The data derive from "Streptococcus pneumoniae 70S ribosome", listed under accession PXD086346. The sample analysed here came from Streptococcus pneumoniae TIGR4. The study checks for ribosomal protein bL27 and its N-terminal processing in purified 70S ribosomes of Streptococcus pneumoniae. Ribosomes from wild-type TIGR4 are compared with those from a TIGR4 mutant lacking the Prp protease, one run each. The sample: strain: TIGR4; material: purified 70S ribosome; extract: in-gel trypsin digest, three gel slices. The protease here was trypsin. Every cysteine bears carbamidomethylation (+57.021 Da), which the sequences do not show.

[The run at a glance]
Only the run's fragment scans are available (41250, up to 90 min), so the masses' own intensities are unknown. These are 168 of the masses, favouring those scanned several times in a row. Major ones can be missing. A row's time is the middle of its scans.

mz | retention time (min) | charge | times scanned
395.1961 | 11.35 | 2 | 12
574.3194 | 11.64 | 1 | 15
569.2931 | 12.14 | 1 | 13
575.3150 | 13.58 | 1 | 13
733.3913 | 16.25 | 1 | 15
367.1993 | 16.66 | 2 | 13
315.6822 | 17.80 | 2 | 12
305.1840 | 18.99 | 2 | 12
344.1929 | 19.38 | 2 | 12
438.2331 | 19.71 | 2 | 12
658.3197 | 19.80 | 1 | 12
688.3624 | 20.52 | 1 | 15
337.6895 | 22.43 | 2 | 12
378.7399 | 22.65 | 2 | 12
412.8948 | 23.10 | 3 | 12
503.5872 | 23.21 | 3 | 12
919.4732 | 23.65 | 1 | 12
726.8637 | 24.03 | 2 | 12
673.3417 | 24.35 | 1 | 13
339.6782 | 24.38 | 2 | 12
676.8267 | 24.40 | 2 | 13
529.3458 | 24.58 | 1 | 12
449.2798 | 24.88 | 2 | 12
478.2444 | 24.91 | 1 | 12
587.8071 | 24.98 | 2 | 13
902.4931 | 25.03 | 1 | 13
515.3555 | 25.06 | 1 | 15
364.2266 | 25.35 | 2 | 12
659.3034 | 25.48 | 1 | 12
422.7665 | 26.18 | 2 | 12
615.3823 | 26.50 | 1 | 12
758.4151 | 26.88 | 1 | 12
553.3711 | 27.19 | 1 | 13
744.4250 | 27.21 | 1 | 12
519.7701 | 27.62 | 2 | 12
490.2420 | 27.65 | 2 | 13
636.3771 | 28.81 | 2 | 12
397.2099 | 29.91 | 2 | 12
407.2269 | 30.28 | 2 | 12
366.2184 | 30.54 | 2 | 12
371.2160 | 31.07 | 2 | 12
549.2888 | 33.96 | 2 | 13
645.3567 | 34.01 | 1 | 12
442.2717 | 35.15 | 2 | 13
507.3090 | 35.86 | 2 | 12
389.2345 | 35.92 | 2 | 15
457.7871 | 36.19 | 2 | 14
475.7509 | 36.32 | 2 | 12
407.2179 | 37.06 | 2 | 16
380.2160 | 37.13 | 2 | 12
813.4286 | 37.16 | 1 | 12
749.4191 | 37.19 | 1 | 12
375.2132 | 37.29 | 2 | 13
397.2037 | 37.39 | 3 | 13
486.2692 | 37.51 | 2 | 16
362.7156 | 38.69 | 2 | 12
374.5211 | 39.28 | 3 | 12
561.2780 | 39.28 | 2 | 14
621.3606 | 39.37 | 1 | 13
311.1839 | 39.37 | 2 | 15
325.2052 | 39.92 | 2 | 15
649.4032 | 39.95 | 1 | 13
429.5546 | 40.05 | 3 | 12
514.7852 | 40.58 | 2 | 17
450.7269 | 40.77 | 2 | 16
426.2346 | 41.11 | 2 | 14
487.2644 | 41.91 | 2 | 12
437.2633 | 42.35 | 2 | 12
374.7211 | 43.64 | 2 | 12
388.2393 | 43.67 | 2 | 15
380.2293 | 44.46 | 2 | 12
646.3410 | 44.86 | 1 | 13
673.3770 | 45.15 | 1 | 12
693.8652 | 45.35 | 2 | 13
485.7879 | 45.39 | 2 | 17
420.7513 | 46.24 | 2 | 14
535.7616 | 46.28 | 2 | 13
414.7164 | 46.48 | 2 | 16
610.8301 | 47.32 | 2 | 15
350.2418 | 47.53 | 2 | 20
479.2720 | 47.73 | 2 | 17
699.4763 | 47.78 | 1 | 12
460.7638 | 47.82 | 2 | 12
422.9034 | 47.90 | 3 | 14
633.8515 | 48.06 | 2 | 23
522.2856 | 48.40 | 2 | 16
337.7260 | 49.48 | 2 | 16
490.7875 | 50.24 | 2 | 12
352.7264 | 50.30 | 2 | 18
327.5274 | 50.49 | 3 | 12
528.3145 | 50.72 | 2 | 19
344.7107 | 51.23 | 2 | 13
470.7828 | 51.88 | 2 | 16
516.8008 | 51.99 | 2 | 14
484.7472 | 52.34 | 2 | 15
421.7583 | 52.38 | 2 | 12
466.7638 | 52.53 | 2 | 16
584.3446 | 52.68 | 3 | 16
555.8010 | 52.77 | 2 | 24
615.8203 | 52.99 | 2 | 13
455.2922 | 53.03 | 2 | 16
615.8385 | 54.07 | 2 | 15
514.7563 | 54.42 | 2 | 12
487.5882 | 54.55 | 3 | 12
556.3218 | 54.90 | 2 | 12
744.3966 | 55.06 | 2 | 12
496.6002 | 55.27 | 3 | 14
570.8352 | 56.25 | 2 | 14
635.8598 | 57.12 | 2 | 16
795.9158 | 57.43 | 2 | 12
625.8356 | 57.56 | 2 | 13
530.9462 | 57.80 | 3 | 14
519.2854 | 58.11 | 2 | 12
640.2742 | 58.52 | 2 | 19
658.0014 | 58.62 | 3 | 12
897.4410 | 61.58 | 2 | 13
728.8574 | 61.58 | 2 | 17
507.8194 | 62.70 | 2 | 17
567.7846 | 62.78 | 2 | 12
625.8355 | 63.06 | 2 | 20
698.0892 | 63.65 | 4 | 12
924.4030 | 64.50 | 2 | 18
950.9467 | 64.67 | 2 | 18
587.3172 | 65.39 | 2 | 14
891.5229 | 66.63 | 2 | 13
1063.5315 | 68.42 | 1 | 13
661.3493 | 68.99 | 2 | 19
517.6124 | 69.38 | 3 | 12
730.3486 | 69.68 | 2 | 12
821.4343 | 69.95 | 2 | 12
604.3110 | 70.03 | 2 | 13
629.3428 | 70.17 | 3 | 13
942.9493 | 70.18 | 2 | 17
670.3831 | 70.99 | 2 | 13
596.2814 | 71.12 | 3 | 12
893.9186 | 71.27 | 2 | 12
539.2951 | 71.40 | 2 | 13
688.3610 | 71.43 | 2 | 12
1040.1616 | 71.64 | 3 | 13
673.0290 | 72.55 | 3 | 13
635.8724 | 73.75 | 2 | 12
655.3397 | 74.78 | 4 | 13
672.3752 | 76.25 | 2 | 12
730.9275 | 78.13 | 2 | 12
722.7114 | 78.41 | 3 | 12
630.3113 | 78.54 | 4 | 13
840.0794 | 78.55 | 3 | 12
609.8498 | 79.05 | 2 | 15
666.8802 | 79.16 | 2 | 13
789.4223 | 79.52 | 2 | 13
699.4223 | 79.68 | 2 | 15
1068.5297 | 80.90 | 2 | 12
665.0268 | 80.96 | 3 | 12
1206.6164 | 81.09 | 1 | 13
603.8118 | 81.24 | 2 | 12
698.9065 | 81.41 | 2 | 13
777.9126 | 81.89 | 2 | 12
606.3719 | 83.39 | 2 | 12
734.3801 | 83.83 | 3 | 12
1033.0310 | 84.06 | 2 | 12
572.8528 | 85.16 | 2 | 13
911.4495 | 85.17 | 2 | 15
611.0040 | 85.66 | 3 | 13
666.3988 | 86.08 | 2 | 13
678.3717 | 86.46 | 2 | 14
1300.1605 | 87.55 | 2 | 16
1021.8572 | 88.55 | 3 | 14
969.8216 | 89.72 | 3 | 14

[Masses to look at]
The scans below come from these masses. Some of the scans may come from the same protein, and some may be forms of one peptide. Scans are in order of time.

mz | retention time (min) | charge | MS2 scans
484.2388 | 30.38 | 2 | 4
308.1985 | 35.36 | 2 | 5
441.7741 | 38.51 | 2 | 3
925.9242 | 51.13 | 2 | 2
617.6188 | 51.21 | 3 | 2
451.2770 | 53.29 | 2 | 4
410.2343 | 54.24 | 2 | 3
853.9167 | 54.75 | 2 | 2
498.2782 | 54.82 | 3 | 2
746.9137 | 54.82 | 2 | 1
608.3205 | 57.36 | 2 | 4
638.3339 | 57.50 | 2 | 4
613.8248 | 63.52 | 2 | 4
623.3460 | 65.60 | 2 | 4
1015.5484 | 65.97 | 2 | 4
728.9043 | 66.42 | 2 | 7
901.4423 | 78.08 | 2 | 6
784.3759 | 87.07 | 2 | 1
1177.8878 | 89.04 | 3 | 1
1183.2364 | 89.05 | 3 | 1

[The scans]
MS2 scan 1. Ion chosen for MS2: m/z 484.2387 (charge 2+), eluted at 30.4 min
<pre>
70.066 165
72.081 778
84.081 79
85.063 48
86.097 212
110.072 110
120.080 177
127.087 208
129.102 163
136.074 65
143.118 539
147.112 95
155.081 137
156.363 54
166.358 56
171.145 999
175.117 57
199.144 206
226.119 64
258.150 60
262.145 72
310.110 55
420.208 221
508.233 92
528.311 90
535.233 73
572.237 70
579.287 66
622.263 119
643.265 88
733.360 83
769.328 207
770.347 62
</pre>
Top hit: VVFSDGSEK
Conf.: 99%
Protein: Penicillin-binding protein 1A (ponA, Q04707) (or a close relative)
Fragment matches: 147.112 y1 +K, 420.208 y4 +GSE, 535.233 y5 +D, 622.263 y6 +S, 769.328 y7 +F, 199.144 b2 +VV, 129.102 y1-18, 72.081 imm. V, 84.081 imm. K-17, 120.080 imm. F

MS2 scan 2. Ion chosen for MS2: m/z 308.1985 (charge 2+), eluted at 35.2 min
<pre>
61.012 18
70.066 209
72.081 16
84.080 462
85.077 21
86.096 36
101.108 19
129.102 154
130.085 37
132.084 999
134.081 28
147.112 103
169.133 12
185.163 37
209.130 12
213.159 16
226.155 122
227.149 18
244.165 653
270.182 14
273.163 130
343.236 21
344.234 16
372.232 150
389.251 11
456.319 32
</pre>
Top hit: no reliable match

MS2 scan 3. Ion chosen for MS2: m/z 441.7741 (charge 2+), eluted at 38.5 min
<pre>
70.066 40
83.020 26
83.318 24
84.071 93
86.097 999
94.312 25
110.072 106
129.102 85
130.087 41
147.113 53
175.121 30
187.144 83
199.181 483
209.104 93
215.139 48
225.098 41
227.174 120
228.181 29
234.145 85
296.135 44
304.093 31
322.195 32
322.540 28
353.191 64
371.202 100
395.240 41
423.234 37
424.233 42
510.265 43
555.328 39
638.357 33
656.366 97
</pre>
Top hit: LLTLAHSK
Conf.: 99%
Protein: Ribulose-5-phosphate reductase (tarJ, Q8DPI3)
Fragment matches: 147.113 y1 +K, 234.145 y2 +S, 371.202 y3 +H, 555.328 y5 +LA, 656.366 y6 +T, 227.174 b2 +LL, 129.102 y1-18, 130.087 y1-17, 353.191 y3-18, 424.233 y4-18, 638.357 y6-18, 199.181 a2, 187.144 internal LT-28, 209.104 internal AH, 215.139 internal LT, 225.098 internal HS, 296.135 internal AHS, 423.234 internal TLAH, 86.097 imm. L/I, 110.072 imm. H

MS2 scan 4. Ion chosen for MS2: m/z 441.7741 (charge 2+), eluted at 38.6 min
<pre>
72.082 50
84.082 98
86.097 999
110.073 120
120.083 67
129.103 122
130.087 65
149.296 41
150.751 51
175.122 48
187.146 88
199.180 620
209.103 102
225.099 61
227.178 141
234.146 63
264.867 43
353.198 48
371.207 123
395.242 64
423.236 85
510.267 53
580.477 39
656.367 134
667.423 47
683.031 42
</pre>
Same precursor as scan 3 and at about the same time. Shared peaks include scan 3's b2, y2, y3 and y6.
Top hit: LLTLAHSK
Conf.: 85%
Protein: Ribulose-5-phosphate reductase (tarJ, Q8DPI3)
Fragment matches: 234.146 y2 +SK, 371.207 y3 +H, 656.367 y6 +TLA, 227.178 b2 +LL, 129.103 y1-18, 130.087 y1-17, 353.198 y3-18, 199.180 a2, 209.103 internal AH, 225.099 internal HS, 423.236 internal TLAH, 84.082 imm. K-17, 86.097 imm. L/I, 110.073 imm. H

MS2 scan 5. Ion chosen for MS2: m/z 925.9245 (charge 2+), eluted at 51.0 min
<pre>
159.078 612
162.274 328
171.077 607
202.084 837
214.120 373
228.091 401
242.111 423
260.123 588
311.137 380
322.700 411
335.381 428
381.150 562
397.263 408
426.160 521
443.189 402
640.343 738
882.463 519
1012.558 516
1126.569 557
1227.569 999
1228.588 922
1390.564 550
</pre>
Top hit: TGTSNYTDEEIENHIK
Conf.: 90%
Protein: Penicillin-binding protein 1A (ponA, Q04707) (or a close relative)
Fragment matches: 397.263 y3 +HIK, 640.343 y5 +EN, 882.463 y7 +EI, 1227.569 y10 +TDE, 159.078 b2 +TG, 260.123 b3 +T, 242.111 b3-18, 443.189 b5-18, 381.150 internal ENH

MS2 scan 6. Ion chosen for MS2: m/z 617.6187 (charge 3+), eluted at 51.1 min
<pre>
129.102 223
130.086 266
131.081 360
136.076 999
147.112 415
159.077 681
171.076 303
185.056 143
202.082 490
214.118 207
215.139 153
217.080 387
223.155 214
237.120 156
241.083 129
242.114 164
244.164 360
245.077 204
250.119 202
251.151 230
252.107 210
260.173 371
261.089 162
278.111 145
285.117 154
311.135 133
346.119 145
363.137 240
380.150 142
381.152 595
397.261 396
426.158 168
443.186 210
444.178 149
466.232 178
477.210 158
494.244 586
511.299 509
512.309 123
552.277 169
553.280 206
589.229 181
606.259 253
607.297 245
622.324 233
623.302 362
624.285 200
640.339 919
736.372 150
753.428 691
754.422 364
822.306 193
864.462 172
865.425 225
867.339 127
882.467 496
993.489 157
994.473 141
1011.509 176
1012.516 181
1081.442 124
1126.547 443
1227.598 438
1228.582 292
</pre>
Same neutral mass as scan 5, at another charge and at about the same time. Shared peaks include scan 5's b2, y3, y5 and y7.
Top hit: TGTSNYTDEEIENHIK
Conf.: 99%
Protein: Penicillin-binding protein 1A (ponA, Q04707) (or a close relative)
Fragment matches: 147.112 y1 +K, 397.261 y3 +HI, 511.299 y4 +N, 640.339 y5 +E, 753.428 y6 +I, 882.467 y7 +E, 1011.509 y8 +E, 1126.547 y9 +D, 1227.598 y10 +T, 159.077 b2 +TG, 129.102 y1-18, 130.086 y1-17, 622.324 y5-18, 623.302 y5-17, 864.462 y7-18, 865.425 y7-17, 993.489 y8-18, 994.473 y8-17, 242.114 b3-18, 443.186 b5-18, 444.178 b5-17, 606.259 b6-18, 131.081 a2, 202.082 internal SN, 223.155 internal HI-28, 245.077 internal DE, 251.151 internal HI, 381.152 internal ENH, 136.076 imm. Y, 1012.516 y8 M+1

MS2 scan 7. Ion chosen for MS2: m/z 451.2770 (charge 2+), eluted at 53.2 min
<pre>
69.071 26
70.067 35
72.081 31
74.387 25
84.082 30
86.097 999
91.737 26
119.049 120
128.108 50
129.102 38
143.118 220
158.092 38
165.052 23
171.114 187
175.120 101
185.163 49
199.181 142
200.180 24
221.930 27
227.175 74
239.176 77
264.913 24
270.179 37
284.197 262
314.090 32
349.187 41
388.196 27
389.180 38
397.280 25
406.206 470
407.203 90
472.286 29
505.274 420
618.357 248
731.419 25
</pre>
Top hit: GLILVGSSR
Conf.: 50%
Other candidates: GLLLVGSSR (50%)
Leucine and isoleucine cannot be told apart here.
Protein: Ribulose-5-phosphate reductase (tarJ, Q8DPI3)
Fragment matches for the first candidate: 175.120 y1 +R, 349.187 y3 +SS, 406.206 y4 +G, 505.274 y5 +V, 618.357 y6 +L, 171.114 b2 +GL, 284.197 b3 +I, 397.280 b4 +L, 158.092 y1-17, 388.196 y4-18, 389.180 y4-17, 143.118 a2, 199.181 internal LI-28, 227.175 internal LI, 72.081 imm. V, 86.097 imm. L/I

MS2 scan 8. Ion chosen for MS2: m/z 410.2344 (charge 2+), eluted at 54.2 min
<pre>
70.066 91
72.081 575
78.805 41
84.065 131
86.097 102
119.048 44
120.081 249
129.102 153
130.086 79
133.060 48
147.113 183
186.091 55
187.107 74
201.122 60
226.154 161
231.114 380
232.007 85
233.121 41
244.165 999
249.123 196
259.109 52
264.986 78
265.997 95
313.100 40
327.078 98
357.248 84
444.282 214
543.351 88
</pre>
Top hit: EFVSLPK
Conf.: 99%
Protein: Ribulose-5-phosphate reductase (tarJ, Q8DPI3)
Fragment matches: 147.113 y1 +K, 244.165 y2 +P, 357.248 y3 +L, 444.282 y4 +S, 543.351 y5 +V, 129.102 y1-18, 130.086 y1-17, 226.154 y2-18, 259.109 b2-18, 249.123 a2, 187.107 internal VS, 201.122 internal SL, 70.066 imm. P, 72.081 imm. V, 86.097 imm. L/I, 120.081 imm. F

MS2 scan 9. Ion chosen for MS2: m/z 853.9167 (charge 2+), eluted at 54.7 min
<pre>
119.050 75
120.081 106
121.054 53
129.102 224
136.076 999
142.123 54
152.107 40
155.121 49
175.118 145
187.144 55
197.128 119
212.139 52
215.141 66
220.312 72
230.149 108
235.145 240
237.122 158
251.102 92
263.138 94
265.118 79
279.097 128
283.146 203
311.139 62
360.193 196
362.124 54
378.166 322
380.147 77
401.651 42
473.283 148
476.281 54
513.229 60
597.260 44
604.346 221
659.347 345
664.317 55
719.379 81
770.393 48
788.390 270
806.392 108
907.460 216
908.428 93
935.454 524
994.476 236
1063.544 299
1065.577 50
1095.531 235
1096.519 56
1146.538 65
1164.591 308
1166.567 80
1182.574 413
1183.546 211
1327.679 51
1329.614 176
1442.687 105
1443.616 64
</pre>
Top hit: LTYFSTSTSDQTISR
Conf.: 70%
Other candidates: LTYFSTSTSDQTLSR (30%)
Leucine and isoleucine cannot be told apart here.
Protein: Penicillin-binding protein 1A (ponA, Q04707) (or a close relative)
Fragment matches for the first candidate: 175.118 y1 +R, 476.281 y4 +TIS, 604.346 y5 +Q, 719.379 y6 +D, 806.392 y7 +S, 907.460 y8 +T, 994.476 y9 +S, 1095.531 y10 +T, 1182.574 y11 +S, 1329.614 y12 +F, 215.141 b2 +LT, 788.390 y7-18, 197.128 b2-18, 360.193 b3-18, 187.144 a2, 237.122 internal TY-28, 265.118 internal TY, 283.146 internal YF-28, 311.139 internal YF, 120.081 imm. F, 136.076 imm. Y
Probably mixed in: VYDYTKFEGEGAAVR, charge 2, m/z 852.91; its peaks: 263.138 b2, 378.166 b3, 473.283 y5, 659.347 y7, 935.454 y9, 1442.687 y13

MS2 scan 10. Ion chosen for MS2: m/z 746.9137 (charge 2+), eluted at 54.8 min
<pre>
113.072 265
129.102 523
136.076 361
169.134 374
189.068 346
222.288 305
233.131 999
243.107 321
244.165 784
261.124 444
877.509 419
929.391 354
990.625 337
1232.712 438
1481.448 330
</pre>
Top hit: M[Oxidation]INQIYQLTKPK
Conf.: 90%
Protein: Ribulose-5-phosphate reductase (tarJ, Q8DPI3)
Fragment matches: 244.165 y2 +PK, 877.509 y7, 1232.712 y10 +NQI, 261.124 b2 +M[Oxidation]I, 129.102 y1-18, 233.131 a2, 243.107 internal NQ, 136.076 imm. Y

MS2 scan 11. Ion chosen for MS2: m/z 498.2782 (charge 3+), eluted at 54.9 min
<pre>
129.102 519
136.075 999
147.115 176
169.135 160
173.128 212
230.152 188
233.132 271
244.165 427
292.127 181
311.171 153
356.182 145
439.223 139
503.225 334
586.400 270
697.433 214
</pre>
Top hit: M[Oxidation]INQIYQLTKPK
Conf.: 90%
Protein: Ribulose-5-phosphate reductase (tarJ, Q8DPI3)
Fragment matches: 147.115 y1 +K, 244.165 y2 +P, 586.400 y5 +LTK, 503.225 b4, 129.102 y1-18, 697.433 y6-17, 311.171 b3-64, 233.132 a2, 230.152 internal TK, 292.127 internal YQ, 136.075 imm. Y

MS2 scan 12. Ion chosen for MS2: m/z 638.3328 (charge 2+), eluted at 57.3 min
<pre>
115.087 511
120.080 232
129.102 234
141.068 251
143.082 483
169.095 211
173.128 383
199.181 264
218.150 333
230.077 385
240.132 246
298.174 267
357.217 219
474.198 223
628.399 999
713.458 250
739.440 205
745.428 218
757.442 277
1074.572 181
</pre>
Top hit: AADNFEPSIIAK
Conf.: 90%
Protein: Arginine--tRNA ligase (argS, Q54869)
Fragment matches: 218.150 y2 +AK, 628.399 y6, 757.442 y7 +E, 143.082 b2 +AA, 129.102 y1-18, 739.440 y7-18, 115.087 a2, 230.077 internal DN, 298.174 internal PSI, 120.080 imm. F

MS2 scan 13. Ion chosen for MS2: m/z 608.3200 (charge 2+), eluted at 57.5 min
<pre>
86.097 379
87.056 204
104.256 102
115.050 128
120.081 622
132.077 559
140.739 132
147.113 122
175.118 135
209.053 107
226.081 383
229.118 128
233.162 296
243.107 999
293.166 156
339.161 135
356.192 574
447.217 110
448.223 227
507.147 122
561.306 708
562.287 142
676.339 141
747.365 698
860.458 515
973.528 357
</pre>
Top hit: NQLIADLGSER
Conf.: 99%
Protein: Penicillin-binding protein 1A (ponA, Q04707) (or a close relative)
Fragment matches: 175.118 y1 +R, 448.223 y4 +GSE, 561.306 y5 +L, 676.339 y6 +D, 747.365 y7 +A, 860.458 y8 +I, 973.528 y9 +L, 243.107 b2 +NQ, 356.192 b3 +L, 226.081 b2-17, 339.161 b3-17, 87.056 a1, 229.118 internal DL, 86.097 imm. L/I

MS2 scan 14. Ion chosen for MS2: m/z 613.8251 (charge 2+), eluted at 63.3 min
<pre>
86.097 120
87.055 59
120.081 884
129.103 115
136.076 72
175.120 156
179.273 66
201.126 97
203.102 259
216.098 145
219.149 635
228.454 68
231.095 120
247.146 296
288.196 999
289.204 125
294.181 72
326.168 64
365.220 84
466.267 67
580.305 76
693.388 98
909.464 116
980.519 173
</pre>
Top hit: VFATDLNTAFK
Conf.: 99%
Protein: Ribulose-5-phosphate reductase (tarJ, Q8DPI3)
Fragment matches: 294.181 y2 +FK, 365.220 y3 +A, 466.267 y4 +T, 580.305 y5 +N, 693.388 y6 +L, 909.464 y8 +TD, 980.519 y9 +A, 247.146 b2 +VF, 129.103 y1-18, 219.149 a2, 216.098 internal NT, 86.097 imm. L/I, 87.055 imm. N, 120.081 imm. F

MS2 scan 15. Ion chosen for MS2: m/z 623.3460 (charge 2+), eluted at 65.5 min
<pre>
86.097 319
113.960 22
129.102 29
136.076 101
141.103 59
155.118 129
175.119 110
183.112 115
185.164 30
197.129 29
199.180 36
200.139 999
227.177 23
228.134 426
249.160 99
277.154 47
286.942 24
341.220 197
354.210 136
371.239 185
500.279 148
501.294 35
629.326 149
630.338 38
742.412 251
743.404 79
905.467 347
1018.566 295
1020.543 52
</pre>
Top hit: NILYLEEPVR
Conf.: 99%
Protein: Ribulose-5-phosphate reductase (tarJ, Q8DPI3)
Fragment matches: 175.119 y1 +R, 371.239 y3 +PV, 500.279 y4 +E, 629.326 y5 +E, 742.412 y6 +L, 905.467 y7 +Y, 1018.566 y8 +L, 228.134 b2 +NI, 341.220 b3 +L, 354.210 y3-17, 200.139 a2, 197.129 internal PV, 199.180 internal IL-28, 227.177 internal IL, 249.160 internal LY-28, 277.154 internal LY, 86.097 imm. L/I, 136.076 imm. Y

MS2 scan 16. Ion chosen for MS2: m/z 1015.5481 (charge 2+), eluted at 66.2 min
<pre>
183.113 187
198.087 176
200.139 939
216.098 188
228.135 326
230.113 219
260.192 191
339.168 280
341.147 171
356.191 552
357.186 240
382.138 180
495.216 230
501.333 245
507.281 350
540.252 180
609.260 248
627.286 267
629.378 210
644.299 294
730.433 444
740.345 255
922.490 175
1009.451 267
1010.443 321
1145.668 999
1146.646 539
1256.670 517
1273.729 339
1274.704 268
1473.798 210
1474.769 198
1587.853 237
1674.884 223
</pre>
Top hit: NLQSNSLQGGSTLTQQLIK
Conf.: 99%
Protein: Penicillin-binding protein 1A (ponA, Q04707)
Fragment matches: 260.192 y2 +IK, 501.333 y4 +QL, 730.433 y6 +TQ, 1145.668 y11, 1273.729 y12 +Q, 1473.798 y14 +SL, 1587.853 y15 +N, 1674.884 y16 +S, 228.135 b2 +NL, 356.191 b3 +Q, 644.299 b6 +SNS, 1256.670 y12-17, 339.168 b3-17, 740.345 b7-17, 200.139 a2, 230.113 internal TQ

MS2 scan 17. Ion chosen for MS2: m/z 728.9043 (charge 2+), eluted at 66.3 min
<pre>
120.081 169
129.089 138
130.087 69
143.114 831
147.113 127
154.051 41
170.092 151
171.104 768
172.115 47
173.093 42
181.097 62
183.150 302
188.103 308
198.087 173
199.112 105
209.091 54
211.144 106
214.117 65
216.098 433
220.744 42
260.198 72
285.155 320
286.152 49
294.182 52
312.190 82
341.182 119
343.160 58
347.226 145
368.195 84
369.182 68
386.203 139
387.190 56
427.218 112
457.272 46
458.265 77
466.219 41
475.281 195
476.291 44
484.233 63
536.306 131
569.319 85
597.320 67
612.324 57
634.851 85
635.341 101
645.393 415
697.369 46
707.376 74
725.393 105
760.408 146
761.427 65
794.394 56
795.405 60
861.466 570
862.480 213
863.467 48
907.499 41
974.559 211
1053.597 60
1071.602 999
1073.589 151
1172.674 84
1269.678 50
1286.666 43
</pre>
Top hit: AVNTPITDGLQSLK
Conf.: 99%
Protein: Penicillin-binding protein 1A (ponA, Q04707) (or a close relative)
Fragment matches: 147.113 y1 +K, 260.198 y2 +L, 347.226 y3 +S, 475.281 y4 +Q, 645.393 y6 +GL, 760.408 y7 +D, 861.466 y8 +T, 974.559 y9 +I, 1071.602 y10 +P, 536.306 y10^2, 1172.674 y11 +T, 285.155 b3 +AVN, 386.203 b4 +T, 130.087 y1-17, 457.272 y4-18, 458.265 y4-17, 1053.597 y10-18, 1269.678 y12-17, 634.851 y12-18^2, 635.341 y12-17^2, 368.195 b4-18, 369.182 b4-17, 794.394 b8-18, 183.150 internal PI-28, 188.103 internal NT-28, 198.087 internal NT-18, 211.144 internal PI, 214.117 internal VN, 216.098 internal NT, 294.182 internal TPI-18, 312.190 internal TPI, 387.190 internal ITDG, 427.218 internal PITD, 597.320 internal PITDGL

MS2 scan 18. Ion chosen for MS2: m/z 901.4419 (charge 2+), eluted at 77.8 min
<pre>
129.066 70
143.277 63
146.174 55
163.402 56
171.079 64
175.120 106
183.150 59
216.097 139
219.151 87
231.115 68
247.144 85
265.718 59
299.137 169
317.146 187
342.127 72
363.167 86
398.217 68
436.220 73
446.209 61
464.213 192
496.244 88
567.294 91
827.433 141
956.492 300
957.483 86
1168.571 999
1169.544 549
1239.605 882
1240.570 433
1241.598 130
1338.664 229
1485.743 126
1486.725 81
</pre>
Top hit: TSQFVAPDELFAGYTR
Conf.: 99%
Protein: Penicillin-binding protein 1A (ponA, Q04707) (or a close relative)
Fragment matches: 175.120 y1 +R, 496.244 y4 +GYT, 567.294 y5 +A, 827.433 y7 +LF, 956.492 y8 +E, 1168.571 y10 +PD, 1239.605 y11 +A, 1338.664 y12 +V, 1485.743 y13 +F, 317.146 b3 +TSQ, 464.213 b4 +F, 171.079 b2-18, 299.137 b3-18, 446.209 b4-18, 436.220 a4, 129.066 internal AG, 216.097 internal SQ, 219.151 internal FV-28, 247.144 internal FV, 363.167 internal SQF

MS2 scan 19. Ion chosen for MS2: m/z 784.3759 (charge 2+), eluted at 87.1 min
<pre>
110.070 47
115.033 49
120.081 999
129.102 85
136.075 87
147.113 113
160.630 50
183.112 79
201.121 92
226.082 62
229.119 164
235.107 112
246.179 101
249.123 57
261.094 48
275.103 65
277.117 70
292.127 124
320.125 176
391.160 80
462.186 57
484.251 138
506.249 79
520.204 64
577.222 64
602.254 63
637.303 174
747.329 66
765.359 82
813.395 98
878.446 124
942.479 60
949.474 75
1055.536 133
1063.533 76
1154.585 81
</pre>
Top hit: IDFENAIQMMEVK
Conf.: 99%
Protein: Ribulose-5-phosphate reductase (tarJ, Q8DPI3)
Fragment matches: 147.113 y1 +K, 246.179 y2 +V, 637.303 y5 +MME, 765.359 y6 +Q, 878.446 y7 +I, 949.474 y8 +A, 1063.533 y9 +N, 229.119 b2 +ID, 129.102 y1-18, 602.254 b5-17, 201.121 a2, 249.123 internal FE-28, 277.117 internal FE, 391.160 internal FEN, 120.081 imm. F

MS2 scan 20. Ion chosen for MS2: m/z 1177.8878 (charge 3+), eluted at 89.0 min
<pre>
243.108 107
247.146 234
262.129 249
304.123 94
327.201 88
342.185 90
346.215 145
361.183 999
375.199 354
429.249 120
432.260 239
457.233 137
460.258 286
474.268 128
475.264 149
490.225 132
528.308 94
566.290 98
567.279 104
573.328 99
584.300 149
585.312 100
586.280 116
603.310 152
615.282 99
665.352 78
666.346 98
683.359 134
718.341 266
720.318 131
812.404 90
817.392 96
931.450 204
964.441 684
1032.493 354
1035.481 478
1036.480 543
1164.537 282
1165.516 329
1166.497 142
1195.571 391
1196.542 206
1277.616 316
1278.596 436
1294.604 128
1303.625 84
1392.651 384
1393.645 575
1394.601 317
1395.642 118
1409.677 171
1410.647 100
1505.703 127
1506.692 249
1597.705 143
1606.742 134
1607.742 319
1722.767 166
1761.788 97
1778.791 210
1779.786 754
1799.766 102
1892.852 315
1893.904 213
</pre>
Top hit: EVINQVEEETGYNLLTTGMDVYTNVDQEAQK selected as M+1
Conf.: 85%
Protein: Penicillin-binding protein 1A (ponA, Q04707) (or a close relative)
Fragment matches: 346.215 y3 +AQK, 603.310 y5 +QE, 718.341 y6 +D, 817.392 y7 +V, 931.450 y8 +N, 1032.493 y9 +T, 1195.571 y10 +Y, 1294.604 y11 +V, 1409.677 y12 +D, 1597.705 y14 +GM, 584.300 b5, 683.359 b6 +V, 812.404 b7 +E, 1505.703 b13, 457.233 y4-18, 586.280 y5-17, 1277.616 y11-17, 1392.651 y12-17, 566.290 b5-18, 567.279 b5-17, 665.352 b6-18, 666.346 b6-17, 327.201 internal VIN, 1393.645 y12-17 M+1

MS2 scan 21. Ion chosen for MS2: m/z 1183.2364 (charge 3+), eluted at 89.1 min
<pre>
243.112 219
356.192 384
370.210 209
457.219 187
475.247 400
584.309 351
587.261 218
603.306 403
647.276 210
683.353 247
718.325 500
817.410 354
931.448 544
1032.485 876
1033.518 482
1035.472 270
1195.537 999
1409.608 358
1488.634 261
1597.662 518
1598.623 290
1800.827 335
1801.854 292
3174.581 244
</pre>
Top hit: EVINQVEKETGYNLLTTGM[Oxidation]DVYTNVDQEAQK selected as M+2
Conf.: 50%
Other candidates: EVINQVEQETGYNLLTTGM[Oxidation]DVYTNVDQEAQK selected as M+2 (35%)
More than one peptide fits the precursor and some of the fragments.
Fragment matches for the first candidate: 475.247 y4, 603.306 y5 +Q, 718.325 y6 +D, 817.410 y7 +V, 931.448 y8 +N, 1032.485 y9 +T, 1195.537 y10 +Y, 584.309 b5, 457.219 y8-18^2, 356.192 internal INQ

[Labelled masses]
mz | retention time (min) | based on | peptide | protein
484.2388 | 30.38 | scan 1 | VVFSDGSEK | ponA (or a close relative)
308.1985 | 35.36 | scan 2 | unassigned | -
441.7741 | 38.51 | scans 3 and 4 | LLTLAHSK | tarJ
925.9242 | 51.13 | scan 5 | TGTSNYTDEEIENHIK | ponA (or a close relative)
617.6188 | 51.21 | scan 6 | TGTSNYTDEEIENHIK | ponA (or a close relative)
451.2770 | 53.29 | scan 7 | GLILVGSSR (I or L uncertain) | tarJ
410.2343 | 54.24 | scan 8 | EFVSLPK | tarJ
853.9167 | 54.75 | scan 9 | LTYFSTSTSDQTISR (I or L uncertain) | ponA (or a close relative)
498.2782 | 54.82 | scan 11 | M[Oxidation]INQIYQLTKPK | tarJ
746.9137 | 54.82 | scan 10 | M[Oxidation]INQIYQLTKPK | tarJ
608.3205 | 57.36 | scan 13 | NQLIADLGSER | ponA (or a close relative)
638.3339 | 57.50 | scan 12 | AADNFEPSIIAK | argS
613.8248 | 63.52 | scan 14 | VFATDLNTAFK | tarJ
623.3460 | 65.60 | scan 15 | NILYLEEPVR | tarJ
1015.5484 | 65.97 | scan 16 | NLQSNSLQGGSTLTQQLIK | ponA
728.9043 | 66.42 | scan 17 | AVNTPITDGLQSLK | ponA (or a close relative)
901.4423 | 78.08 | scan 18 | TSQFVAPDELFAGYTR | ponA (or a close relative)
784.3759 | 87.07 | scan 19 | IDFENAIQMMEVK | tarJ
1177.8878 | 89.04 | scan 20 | EVINQVEEETGYNLLTTGMDVYTNVDQEAQK selected as M+1 | ponA (or a close relative)
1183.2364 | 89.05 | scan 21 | EVINQVEKETGYNLLTTGM[Oxidation]DVYTNVDQEAQK selected as M+2 (uncertain) | -

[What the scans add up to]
- Scans 1, 5, 6, 9, 13, 16, 17, 18 and 20: 8 peptides of Penicillin-binding protein 1A (ponA, Q04707). These scans cover residues 60-70, 113-146, 250-263, 278-308, 505-513 and 558-589 of its 719 residues. 7 of the peptides could also come from a close relative.
- Scans 3, 4, 7, 8, 10, 11, 14, 15 and 19: 7 peptides of Ribulose-5-phosphate reductase (tarJ, Q8DPI3). These scans cover residues 7-18, 127-133, 163-170, 280-288, 292-304, 312-321 and 329-339 of its 346 residues.